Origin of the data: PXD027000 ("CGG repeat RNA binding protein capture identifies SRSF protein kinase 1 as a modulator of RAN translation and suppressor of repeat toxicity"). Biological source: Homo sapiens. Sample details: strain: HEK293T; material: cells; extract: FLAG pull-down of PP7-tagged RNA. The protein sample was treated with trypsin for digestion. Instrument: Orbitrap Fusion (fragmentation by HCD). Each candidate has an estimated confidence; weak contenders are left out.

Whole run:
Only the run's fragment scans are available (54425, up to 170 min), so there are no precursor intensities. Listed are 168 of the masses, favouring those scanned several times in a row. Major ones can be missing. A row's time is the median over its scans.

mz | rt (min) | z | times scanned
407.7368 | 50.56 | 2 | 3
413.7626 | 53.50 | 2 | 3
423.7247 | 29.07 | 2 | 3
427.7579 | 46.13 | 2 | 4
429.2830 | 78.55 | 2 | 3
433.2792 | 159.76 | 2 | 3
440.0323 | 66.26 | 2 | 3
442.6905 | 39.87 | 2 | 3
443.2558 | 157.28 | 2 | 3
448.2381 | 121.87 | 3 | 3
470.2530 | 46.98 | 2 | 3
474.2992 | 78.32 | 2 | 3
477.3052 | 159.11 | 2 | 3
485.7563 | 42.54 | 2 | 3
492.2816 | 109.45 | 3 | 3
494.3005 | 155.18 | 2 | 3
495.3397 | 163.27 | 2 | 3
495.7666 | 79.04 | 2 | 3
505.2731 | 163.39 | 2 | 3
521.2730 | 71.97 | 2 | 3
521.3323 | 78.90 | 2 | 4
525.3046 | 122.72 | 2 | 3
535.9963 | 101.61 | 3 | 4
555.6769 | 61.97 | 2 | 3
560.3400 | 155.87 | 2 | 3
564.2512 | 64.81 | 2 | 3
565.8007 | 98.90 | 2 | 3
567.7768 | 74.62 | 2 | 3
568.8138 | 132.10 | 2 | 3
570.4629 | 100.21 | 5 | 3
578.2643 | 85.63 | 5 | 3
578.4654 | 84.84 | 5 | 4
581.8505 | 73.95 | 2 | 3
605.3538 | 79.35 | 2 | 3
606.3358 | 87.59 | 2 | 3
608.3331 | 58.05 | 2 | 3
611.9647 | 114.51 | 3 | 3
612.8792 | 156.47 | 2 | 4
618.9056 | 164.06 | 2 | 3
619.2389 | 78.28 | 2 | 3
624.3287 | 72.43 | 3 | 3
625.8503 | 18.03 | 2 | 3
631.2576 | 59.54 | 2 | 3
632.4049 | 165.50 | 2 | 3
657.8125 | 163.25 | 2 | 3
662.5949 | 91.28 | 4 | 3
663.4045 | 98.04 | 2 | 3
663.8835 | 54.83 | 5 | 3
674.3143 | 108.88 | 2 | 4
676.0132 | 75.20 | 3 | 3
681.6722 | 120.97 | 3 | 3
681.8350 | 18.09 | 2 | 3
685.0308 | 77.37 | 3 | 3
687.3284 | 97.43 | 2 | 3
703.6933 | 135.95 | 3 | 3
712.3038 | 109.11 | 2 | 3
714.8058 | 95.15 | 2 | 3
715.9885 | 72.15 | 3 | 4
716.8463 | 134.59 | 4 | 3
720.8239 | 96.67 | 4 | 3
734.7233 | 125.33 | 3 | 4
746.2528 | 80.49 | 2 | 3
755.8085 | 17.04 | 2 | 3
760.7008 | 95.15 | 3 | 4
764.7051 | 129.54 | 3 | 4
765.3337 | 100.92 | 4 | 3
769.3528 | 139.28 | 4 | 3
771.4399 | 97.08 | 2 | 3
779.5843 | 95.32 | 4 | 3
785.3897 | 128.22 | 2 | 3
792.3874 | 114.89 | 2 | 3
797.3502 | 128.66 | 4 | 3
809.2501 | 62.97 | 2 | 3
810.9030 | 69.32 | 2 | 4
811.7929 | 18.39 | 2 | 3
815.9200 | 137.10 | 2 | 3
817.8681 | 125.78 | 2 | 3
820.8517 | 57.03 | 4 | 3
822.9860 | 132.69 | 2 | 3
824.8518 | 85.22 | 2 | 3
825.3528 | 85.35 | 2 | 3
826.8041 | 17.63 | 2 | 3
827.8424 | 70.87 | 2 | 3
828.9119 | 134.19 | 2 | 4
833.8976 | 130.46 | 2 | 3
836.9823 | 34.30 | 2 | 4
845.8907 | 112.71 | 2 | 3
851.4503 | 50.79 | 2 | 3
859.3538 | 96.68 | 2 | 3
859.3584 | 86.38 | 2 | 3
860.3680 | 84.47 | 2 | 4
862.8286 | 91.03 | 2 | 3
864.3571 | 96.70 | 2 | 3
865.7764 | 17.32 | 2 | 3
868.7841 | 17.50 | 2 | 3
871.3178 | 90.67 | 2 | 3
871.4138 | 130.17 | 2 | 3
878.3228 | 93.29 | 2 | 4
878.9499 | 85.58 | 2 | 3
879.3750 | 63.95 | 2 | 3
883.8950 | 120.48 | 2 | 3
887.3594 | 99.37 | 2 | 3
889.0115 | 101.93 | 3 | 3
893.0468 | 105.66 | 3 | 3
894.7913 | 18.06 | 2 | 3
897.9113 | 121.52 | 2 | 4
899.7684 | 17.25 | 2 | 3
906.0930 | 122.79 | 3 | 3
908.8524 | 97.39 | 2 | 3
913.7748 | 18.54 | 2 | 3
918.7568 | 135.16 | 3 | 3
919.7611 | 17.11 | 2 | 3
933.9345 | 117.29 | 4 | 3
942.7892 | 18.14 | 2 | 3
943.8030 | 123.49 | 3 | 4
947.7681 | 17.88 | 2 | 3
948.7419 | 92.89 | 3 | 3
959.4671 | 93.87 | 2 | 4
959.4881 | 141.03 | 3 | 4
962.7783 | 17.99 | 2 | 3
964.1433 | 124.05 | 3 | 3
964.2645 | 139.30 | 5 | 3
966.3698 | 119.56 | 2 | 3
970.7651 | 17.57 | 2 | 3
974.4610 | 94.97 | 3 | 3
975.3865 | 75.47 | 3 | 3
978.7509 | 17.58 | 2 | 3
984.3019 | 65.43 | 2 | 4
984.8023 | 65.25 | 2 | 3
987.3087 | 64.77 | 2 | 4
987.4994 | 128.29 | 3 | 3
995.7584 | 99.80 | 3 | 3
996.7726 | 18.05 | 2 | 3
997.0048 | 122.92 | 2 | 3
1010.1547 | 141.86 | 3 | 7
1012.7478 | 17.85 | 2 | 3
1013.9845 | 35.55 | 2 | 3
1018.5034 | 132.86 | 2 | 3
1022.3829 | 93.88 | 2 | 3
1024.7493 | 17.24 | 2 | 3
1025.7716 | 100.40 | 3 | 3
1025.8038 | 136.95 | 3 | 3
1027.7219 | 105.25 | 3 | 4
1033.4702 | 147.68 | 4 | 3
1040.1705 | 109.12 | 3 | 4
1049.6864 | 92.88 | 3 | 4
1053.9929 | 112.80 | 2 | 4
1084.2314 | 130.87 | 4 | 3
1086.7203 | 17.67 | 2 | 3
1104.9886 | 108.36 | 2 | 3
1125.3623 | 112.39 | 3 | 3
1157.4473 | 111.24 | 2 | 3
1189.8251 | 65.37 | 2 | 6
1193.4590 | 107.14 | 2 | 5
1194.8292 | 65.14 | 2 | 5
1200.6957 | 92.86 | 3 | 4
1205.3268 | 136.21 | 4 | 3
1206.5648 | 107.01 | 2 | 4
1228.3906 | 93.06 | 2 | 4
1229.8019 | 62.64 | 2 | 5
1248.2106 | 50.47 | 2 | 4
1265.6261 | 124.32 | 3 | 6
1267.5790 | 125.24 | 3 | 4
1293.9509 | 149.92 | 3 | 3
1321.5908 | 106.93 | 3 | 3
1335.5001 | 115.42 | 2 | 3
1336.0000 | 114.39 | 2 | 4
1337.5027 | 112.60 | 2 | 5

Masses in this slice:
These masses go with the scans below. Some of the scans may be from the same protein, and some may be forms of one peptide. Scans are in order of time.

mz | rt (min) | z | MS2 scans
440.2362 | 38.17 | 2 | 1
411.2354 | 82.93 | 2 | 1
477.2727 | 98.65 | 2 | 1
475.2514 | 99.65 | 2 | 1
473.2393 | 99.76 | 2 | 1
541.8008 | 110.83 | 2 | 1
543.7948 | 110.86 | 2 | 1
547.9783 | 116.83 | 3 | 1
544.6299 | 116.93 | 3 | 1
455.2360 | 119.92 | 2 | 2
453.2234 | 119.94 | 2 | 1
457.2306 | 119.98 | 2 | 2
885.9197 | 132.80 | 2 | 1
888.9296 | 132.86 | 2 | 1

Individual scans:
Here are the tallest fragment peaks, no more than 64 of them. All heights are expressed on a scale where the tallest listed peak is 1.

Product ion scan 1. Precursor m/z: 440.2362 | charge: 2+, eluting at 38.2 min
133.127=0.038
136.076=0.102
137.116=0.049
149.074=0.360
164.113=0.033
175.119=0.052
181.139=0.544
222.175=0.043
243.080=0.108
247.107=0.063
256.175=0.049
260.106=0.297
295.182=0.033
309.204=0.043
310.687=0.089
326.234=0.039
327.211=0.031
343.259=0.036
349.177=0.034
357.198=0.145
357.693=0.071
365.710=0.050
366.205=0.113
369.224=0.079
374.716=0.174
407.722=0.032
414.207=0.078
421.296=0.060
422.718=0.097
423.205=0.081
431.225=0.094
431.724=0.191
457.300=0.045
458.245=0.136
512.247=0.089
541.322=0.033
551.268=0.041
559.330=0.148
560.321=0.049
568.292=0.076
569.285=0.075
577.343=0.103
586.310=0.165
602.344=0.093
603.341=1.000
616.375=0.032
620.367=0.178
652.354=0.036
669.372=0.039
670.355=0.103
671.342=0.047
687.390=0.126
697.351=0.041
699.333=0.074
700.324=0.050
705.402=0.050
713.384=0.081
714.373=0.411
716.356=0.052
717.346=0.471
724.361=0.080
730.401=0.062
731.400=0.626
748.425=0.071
Fragment assignments: nothing assigned
First choice: unassigned

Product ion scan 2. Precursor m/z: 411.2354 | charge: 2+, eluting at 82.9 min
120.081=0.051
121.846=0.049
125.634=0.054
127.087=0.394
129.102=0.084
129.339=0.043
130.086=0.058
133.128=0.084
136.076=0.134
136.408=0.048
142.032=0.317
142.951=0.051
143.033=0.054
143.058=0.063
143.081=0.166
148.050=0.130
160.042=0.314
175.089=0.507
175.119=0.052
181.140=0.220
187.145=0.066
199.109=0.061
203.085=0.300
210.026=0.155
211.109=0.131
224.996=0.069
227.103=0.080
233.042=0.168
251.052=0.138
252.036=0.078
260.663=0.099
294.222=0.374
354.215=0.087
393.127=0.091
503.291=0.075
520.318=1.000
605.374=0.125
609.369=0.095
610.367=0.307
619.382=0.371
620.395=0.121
Fragment assignments: 181.140 (y1), 294.222 (y2), 520.318 (y4), 260.663 (y4(2+)), 619.382 (y5), 203.085 (b2), 503.291 (y4-NH3), 175.089 (a2), 199.109 (internal PE-CO), 227.103 (internal PE)
First choice: AMVPELR(+6)
P(correct): 95%

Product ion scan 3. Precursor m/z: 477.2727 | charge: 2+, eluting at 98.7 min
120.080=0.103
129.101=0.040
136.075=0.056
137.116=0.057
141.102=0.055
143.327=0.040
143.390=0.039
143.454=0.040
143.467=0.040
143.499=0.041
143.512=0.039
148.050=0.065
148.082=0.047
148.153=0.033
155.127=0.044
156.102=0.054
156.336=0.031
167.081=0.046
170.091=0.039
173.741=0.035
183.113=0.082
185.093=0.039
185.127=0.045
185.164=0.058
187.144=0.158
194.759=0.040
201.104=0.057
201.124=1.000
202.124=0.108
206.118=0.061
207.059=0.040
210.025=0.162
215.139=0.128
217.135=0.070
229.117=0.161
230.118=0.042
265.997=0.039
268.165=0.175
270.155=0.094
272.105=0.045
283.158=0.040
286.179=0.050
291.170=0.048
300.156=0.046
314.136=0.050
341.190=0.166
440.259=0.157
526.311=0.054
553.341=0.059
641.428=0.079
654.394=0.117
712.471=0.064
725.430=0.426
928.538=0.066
Fragment assignments: 155.127 (y1), 270.155 (y2), 341.190 (y3), 440.259 (y4), 553.341 (y5), 654.394 (y6), 725.430 (y7), 229.117 (b2), 300.156 (b3), 137.116 (y1-H2O), 201.124 (a2), 185.127 (internal IA), 187.144 (internal TI-CO), 215.139 (internal TI), 268.165 (internal IAT-H2O), 286.179 (internal IAT)
First choice: DIATIVADK(+8)
P(correct): 99%

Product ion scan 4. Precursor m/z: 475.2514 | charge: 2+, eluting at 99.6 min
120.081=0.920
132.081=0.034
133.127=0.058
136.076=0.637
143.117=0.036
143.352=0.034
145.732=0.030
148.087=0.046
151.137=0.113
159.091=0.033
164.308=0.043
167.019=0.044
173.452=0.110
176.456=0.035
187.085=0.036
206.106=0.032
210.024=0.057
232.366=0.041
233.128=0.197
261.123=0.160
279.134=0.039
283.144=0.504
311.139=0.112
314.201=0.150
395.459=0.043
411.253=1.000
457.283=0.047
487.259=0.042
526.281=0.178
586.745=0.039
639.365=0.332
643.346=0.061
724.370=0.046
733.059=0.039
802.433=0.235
Fragment assignments: 151.137 (y1), 314.201 (y2), 411.253 (y3), 526.281 (y4), 639.365 (y5), 802.433 (y6), 311.139 (b2), 133.127 (y1-H2O), 283.144 (a2), 233.128 (internal PY-CO), 261.123 (internal PY), 120.081 (immonium F), 136.076 (immonium Y)
First choice: FYIDPYK(+4)
P(correct): 99%

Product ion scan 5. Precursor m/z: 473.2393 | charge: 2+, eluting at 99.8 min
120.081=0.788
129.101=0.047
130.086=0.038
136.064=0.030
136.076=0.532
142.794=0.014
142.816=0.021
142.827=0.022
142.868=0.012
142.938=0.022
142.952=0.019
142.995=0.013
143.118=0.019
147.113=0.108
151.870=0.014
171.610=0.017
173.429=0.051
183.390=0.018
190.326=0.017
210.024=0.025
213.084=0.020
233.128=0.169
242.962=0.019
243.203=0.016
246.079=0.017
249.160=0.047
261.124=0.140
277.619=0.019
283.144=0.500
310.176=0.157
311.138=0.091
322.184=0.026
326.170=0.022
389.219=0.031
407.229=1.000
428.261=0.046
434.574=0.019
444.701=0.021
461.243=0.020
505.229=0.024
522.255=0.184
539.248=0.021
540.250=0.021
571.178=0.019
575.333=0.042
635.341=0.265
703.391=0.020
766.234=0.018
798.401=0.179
Against scan 4, the neutral mass is about 4.02 Da lighter. Recurring here: scan 4's b2. Shifted by that mass: scan 4's y1 to 147.113, y2 to 310.176, y3 to 407.229, y4 to 522.255, y5 to 635.341.
Fragment assignments: 147.113 (y1), 310.176 (y2), 407.229 (y3), 522.255 (y4), 635.341 (y5), 798.401 (y6), 311.138 (b2), 539.248 (b4), 129.101 (y1-H2O), 130.086 (y1-NH3), 389.219 (y3-H2O), 505.229 (y4-NH3), 283.144 (a2), 213.084 (internal DP), 233.128 (internal PY-CO), 261.124 (internal PY), 326.170 (internal IDP), 120.081 (immonium F), 136.076 (immonium Y)
First choice: FYIDPYK
P(correct): 99%

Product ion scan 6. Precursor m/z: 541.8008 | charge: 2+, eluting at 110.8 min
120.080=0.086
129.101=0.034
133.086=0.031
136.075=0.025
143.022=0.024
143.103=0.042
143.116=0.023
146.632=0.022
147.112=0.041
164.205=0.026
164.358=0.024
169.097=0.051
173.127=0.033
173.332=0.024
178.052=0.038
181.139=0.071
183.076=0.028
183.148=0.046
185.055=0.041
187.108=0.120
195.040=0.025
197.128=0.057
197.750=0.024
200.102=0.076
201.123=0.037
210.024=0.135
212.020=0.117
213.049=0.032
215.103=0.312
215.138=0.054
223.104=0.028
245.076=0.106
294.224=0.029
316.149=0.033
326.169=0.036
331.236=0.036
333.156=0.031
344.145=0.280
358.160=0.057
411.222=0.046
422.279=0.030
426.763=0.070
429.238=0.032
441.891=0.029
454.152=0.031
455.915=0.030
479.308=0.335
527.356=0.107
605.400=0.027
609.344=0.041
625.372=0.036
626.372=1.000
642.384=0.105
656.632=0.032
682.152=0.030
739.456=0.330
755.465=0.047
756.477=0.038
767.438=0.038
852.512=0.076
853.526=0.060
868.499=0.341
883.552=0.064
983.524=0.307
Fragment assignments: 181.139 (y1), 294.224 (y2), 422.279 (y3), 479.308 (y4), 626.372 (y5), 739.456 (y6), 868.499 (y7), 983.524 (y8), 215.103 (b2), 344.145 (b3), 609.344 (y5-NH3), 187.108 (a2), 316.149 (a3), 245.076 (internal DE), 333.156 (internal FGQ), 358.160 (internal DEI), 120.080 (immonium F)
First choice: VDEIFGQLR(+6)
P(correct): 99%

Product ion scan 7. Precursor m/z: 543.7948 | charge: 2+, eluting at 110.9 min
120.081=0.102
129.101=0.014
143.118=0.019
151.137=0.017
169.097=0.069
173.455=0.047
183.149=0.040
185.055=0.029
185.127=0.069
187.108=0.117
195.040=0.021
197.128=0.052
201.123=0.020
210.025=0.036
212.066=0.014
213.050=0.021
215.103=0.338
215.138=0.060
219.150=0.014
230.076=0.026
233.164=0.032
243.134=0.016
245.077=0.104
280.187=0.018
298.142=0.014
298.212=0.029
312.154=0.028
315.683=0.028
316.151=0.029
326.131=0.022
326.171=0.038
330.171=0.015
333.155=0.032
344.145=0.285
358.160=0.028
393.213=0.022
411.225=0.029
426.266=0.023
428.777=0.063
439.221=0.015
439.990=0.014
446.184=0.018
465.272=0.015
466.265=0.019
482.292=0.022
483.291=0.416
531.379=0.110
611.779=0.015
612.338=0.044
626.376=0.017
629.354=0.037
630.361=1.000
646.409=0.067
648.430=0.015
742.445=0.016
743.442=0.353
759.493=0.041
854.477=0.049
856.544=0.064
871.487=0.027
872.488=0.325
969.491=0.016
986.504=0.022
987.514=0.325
Relative to scan 6, the neutral mass is about 3.99 Da heavier. Shared peaks include that scan's b2 and b3. Shifted by that mass: that scan's y1 to 185.127, y2 to 298.212, y3 to 426.266, y4 to 483.291, y5 to 630.361.
Fragment assignments: 185.127 (y1), 298.212 (y2), 426.266 (y3), 483.291 (y4), 630.361 (y5), 315.683 (y5(2+)), 743.442 (y6), 872.488 (y7), 987.514 (y8), 215.103 (b2), 344.145 (b3), 466.265 (y4-NH3), 854.477 (y7-H2O), 326.131 (b3-H2O), 439.221 (b4-H2O), 187.108 (a2), 316.151 (a3), 215.138 (internal EI-CO), 243.134 (internal EI), 245.077 (internal DE), 333.155 (internal FGQ), 358.160 (internal DEI), 120.081 (immonium F)
First choice: VDEIFGQLR(+10)
P(correct): 99%

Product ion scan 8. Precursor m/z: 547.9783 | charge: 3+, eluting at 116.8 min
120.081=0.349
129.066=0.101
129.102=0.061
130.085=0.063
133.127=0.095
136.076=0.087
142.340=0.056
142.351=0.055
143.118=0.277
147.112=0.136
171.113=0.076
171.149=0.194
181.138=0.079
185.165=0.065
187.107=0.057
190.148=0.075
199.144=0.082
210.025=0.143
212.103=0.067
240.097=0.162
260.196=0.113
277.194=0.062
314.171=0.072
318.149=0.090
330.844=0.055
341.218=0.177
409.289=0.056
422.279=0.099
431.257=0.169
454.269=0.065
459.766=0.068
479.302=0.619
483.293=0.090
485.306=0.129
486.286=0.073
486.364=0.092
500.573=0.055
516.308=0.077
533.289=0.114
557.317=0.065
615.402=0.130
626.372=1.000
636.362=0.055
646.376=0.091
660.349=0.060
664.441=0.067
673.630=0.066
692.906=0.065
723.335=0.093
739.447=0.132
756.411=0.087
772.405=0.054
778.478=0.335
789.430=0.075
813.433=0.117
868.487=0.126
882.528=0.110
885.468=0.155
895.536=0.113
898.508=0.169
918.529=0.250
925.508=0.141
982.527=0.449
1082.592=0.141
Compared with scan 6, the neutral mass is about 559.33 Da heavier. Shared peaks include that scan's y1, y3, y4, y5, y6 and y7.
Fragment assignments: 181.138 (y1), 422.279 (y3), 479.302 (y4), 626.372 (y5), 739.447 (y6), 868.487 (y7), 1082.592 (y9), 636.362 (y11(2+)), 692.906 (y12(2+)), 277.194 (y2-NH3), 533.289 (y9-NH3(2+)), 240.097 (b2-H2O), 756.411 (b7-H2O), 885.468 (b8-H2O), 120.081 (immonium F)
First choice: EQIGK(+4)VDEIFGQLR(+6)
P(correct): 99%

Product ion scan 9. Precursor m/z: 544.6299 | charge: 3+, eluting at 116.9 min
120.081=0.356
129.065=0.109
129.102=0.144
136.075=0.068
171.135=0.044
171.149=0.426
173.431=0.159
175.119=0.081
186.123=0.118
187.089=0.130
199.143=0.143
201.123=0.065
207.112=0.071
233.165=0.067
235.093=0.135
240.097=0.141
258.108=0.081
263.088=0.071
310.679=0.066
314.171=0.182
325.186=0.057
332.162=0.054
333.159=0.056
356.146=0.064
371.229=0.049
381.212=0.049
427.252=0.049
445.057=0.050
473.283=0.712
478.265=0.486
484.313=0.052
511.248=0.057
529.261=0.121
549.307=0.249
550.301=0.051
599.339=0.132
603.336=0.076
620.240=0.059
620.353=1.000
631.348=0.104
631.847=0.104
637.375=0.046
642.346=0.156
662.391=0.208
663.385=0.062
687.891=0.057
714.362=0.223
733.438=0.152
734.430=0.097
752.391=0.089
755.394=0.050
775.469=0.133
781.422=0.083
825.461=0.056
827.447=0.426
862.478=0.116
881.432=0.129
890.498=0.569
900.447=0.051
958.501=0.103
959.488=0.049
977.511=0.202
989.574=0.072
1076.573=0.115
Fragment assignments: 175.119 (y1), 473.283 (y4), 620.353 (y5), 310.679 (y5(2+)), 733.438 (y6), 862.478 (y7), 977.511 (y8), 1076.573 (y9), 631.348 (y11(2+)), 687.891 (y12(2+)), 258.108 (b2), 959.488 (y8-H2O), 240.097 (b2-H2O), 752.391 (b7-H2O), 881.432 (b8-H2O), 333.159 (internal FGQ), 120.081 (immonium F), 631.847 (y11(2+) isotope)
First choice: EQIGKVDEIFGQLR
P(correct): 99%
Looks chimeric with: VVDLLAPYAK/2 at m/z 544.82, with 199.143 (b2), 314.171 (b3), 381.212 (y3), 427.252 (b4), 478.265 (y4), 549.307 (y5), 662.391 (y6), 775.469 (y7), 890.498 (y8)

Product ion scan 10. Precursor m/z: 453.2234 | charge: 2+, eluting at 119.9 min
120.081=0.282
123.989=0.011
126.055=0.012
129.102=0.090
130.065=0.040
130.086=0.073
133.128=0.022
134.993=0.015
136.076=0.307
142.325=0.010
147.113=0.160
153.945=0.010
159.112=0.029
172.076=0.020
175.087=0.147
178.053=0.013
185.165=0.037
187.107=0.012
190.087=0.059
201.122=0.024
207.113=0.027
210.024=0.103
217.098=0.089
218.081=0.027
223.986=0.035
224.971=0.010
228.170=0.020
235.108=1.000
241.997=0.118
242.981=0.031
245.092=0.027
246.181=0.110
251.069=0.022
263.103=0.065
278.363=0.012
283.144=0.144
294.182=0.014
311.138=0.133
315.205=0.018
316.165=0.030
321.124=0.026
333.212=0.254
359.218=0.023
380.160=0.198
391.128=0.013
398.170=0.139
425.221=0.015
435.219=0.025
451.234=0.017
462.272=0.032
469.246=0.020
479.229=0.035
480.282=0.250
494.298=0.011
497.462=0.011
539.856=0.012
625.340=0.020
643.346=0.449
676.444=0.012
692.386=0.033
Fragment assignments: 147.113 (y1), 246.181 (y2), 333.212 (y3), 480.282 (y4), 643.346 (y5), 263.103 (b2), 129.102 (y1-H2O), 130.086 (y1-NH3), 228.170 (y2-H2O), 315.205 (y3-H2O), 462.272 (y4-H2O), 625.340 (y5-H2O), 245.092 (b2-H2O), 235.108 (a2), 398.170 (a3), 159.112 (internal SV-CO), 187.107 (internal SV), 283.144 (internal FY-CO), 311.138 (internal FY), 120.081 (immonium F), 136.076 (immonium Y)
First choice: DFYFSVK
P(correct): 99%

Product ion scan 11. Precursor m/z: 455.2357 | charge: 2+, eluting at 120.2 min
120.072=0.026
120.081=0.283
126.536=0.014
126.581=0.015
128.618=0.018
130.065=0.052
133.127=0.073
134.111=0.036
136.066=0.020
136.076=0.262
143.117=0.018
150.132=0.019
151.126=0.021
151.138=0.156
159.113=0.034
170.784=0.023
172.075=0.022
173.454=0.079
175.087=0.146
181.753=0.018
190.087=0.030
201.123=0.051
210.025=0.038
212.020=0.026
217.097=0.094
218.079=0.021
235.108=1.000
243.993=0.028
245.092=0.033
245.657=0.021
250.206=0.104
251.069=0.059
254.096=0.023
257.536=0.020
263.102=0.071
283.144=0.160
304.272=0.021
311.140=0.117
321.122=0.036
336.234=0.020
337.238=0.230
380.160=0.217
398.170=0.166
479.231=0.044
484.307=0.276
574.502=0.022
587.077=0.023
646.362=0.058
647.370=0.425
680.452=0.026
Relative to scan 10, this peptide measures about 4.02 Da heavier. Recurring here: scan 10's b2. Shifted by that mass: that scan's y1 to 151.138, y2 to 250.206, y3 to 337.238, y4 to 484.307, y5 to 647.370.
Fragment assignments: 151.138 (y1), 250.206 (y2), 337.238 (y3), 484.307 (y4), 647.370 (y5), 263.102 (b2), 133.127 (y1-H2O), 134.111 (y1-NH3), 245.092 (b2-H2O), 235.108 (a2), 398.170 (a3), 283.144 (internal FY-CO), 311.140 (internal FY), 120.081 (immonium F), 136.076 (immonium Y)
First choice: DFYFSVK(+4)
P(correct): 99%

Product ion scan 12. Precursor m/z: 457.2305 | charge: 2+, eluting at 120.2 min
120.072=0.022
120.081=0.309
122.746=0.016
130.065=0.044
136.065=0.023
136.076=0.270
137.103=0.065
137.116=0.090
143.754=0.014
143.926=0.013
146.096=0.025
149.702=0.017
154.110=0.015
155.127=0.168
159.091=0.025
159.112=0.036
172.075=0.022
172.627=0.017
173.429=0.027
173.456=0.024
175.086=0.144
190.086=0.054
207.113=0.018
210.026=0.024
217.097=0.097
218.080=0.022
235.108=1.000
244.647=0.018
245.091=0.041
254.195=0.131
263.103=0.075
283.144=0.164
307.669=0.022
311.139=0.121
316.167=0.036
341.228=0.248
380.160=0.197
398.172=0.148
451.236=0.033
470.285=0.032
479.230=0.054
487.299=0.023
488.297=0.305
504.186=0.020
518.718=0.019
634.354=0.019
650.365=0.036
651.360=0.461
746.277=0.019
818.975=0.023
Relative to scan 10, this peptide measures about 8.01 Da heavier. The peaks in common include that scan's b2. Moved by the same mass: that scan's y1 to 155.127, y2 to 254.195, y3 to 341.228, y4 to 488.297, y5 to 651.360.
Fragment assignments: 155.127 (y1), 254.195 (y2), 341.228 (y3), 488.297 (y4), 651.360 (y5), 263.103 (b2), 137.116 (y1-H2O), 470.285 (y4-H2O), 245.091 (b2-H2O), 235.108 (a2), 398.172 (a3), 283.144 (internal FY-CO), 311.139 (internal FY), 120.081 (immonium F), 136.076 (immonium Y)
First choice: DFYFSVK(+8)
P(correct): 99%

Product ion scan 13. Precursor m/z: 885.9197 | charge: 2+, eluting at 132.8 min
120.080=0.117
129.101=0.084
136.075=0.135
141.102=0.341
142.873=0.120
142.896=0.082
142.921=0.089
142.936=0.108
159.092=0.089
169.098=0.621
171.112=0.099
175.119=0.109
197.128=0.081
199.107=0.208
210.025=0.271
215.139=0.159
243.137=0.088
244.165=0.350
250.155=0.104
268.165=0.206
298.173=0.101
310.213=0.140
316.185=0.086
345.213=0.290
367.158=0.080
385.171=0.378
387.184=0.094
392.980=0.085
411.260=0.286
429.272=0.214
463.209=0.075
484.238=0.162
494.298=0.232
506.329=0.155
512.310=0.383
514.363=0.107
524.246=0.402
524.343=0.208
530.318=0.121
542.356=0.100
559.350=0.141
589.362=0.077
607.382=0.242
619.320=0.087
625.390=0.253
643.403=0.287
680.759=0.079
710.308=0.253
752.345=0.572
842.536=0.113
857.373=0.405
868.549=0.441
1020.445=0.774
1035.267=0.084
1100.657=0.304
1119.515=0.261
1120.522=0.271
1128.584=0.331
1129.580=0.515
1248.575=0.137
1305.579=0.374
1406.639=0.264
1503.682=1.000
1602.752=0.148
Fragment assignments: 175.119 (y1), 524.246 (y4), 710.308 (y6), 857.373 (y7), 1020.445 (y8), 1119.515 (y9), 1248.575 (y10), 1305.579 (y11), 1406.639 (y12), 1503.682 (y13), 752.345 (y13(2+)), 1602.752 (y14), 169.098 (b2), 268.165 (b3), 250.155 (b3-H2O), 141.102 (a2), 171.112 (internal PT-CO), 197.128 (internal PV), 199.107 (internal PT), 385.171 (internal PTGE), 484.238 (internal PTGEV), 120.080 (immonium F), 136.075 (immonium Y), 1120.522 (y9 isotope)
First choice: APVPTGEVYFADSFDR
P(correct): 99%

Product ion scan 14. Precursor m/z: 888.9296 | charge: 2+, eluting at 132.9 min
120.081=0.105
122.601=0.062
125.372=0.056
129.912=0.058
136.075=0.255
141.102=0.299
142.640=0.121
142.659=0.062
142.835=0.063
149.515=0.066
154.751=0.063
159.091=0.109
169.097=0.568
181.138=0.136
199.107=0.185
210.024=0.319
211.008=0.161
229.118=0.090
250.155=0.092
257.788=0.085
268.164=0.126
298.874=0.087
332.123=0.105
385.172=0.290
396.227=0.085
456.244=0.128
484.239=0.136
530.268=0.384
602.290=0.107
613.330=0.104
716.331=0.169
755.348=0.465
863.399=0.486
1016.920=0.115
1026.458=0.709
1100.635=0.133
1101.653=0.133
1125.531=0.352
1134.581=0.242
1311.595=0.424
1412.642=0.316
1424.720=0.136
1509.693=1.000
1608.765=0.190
Compared with scan 13, this peptide measures about 6.02 Da heavier. The peaks in common include that scan's b2 and b3. Shifted by that mass: that scan's y1 to 181.138, y4 to 530.268, y6 to 716.331, y7 to 863.399, y8 to 1026.458.
Fragment assignments: 181.138 (y1), 530.268 (y4), 716.331 (y6), 863.399 (y7), 1026.458 (y8), 1125.531 (y9), 1311.595 (y11), 1412.642 (y12), 1509.693 (y13), 755.348 (y13(2+)), 1608.765 (y14), 169.097 (b2), 268.164 (b3), 250.155 (b3-H2O), 141.102 (a2), 199.107 (internal PT), 229.118 (internal EV), 385.172 (internal PTGE), 484.239 (internal PTGEV), 120.081 (immonium F), 136.075 (immonium Y)
First choice: APVPTGEVYFADSFDR(+6)
P(correct): 99%

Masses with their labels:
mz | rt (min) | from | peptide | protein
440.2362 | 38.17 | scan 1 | no label | -
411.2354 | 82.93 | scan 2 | AMVPELR(+6) | DHX16
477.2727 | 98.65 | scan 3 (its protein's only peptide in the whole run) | DIATIVADK(+8) | SBDS (rests on one peptide)
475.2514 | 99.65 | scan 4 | FYIDPYK(+4) | GAR1
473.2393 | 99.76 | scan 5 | FYIDPYK | GAR1
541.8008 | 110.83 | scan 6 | VDEIFGQLR(+6) | GAR1
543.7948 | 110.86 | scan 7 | VDEIFGQLR(+10) | GAR1
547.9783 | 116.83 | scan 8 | EQIGK(+4)VDEIFGQLR(+6) | GAR1
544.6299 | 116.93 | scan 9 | EQIGKVDEIFGQLR | GAR1
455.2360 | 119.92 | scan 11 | DFYFSVK(+4) | GAR1
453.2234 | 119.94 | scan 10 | DFYFSVK | GAR1
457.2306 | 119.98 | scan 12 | DFYFSVK(+8) | GAR1
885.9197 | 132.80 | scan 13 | APVPTGEVYFADSFDR | CANX
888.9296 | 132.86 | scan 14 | APVPTGEVYFADSFDR(+6) | CANX

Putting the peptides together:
- Scans 4, 5, 6, 7, 8, 9, 10, 11 and 12: 4 peptides of H/ACA ribonucleoprotein complex subunit 1 (GAR1, Q9NY12). These scans cover residues 108-128 and 144-150 of its 217 residues.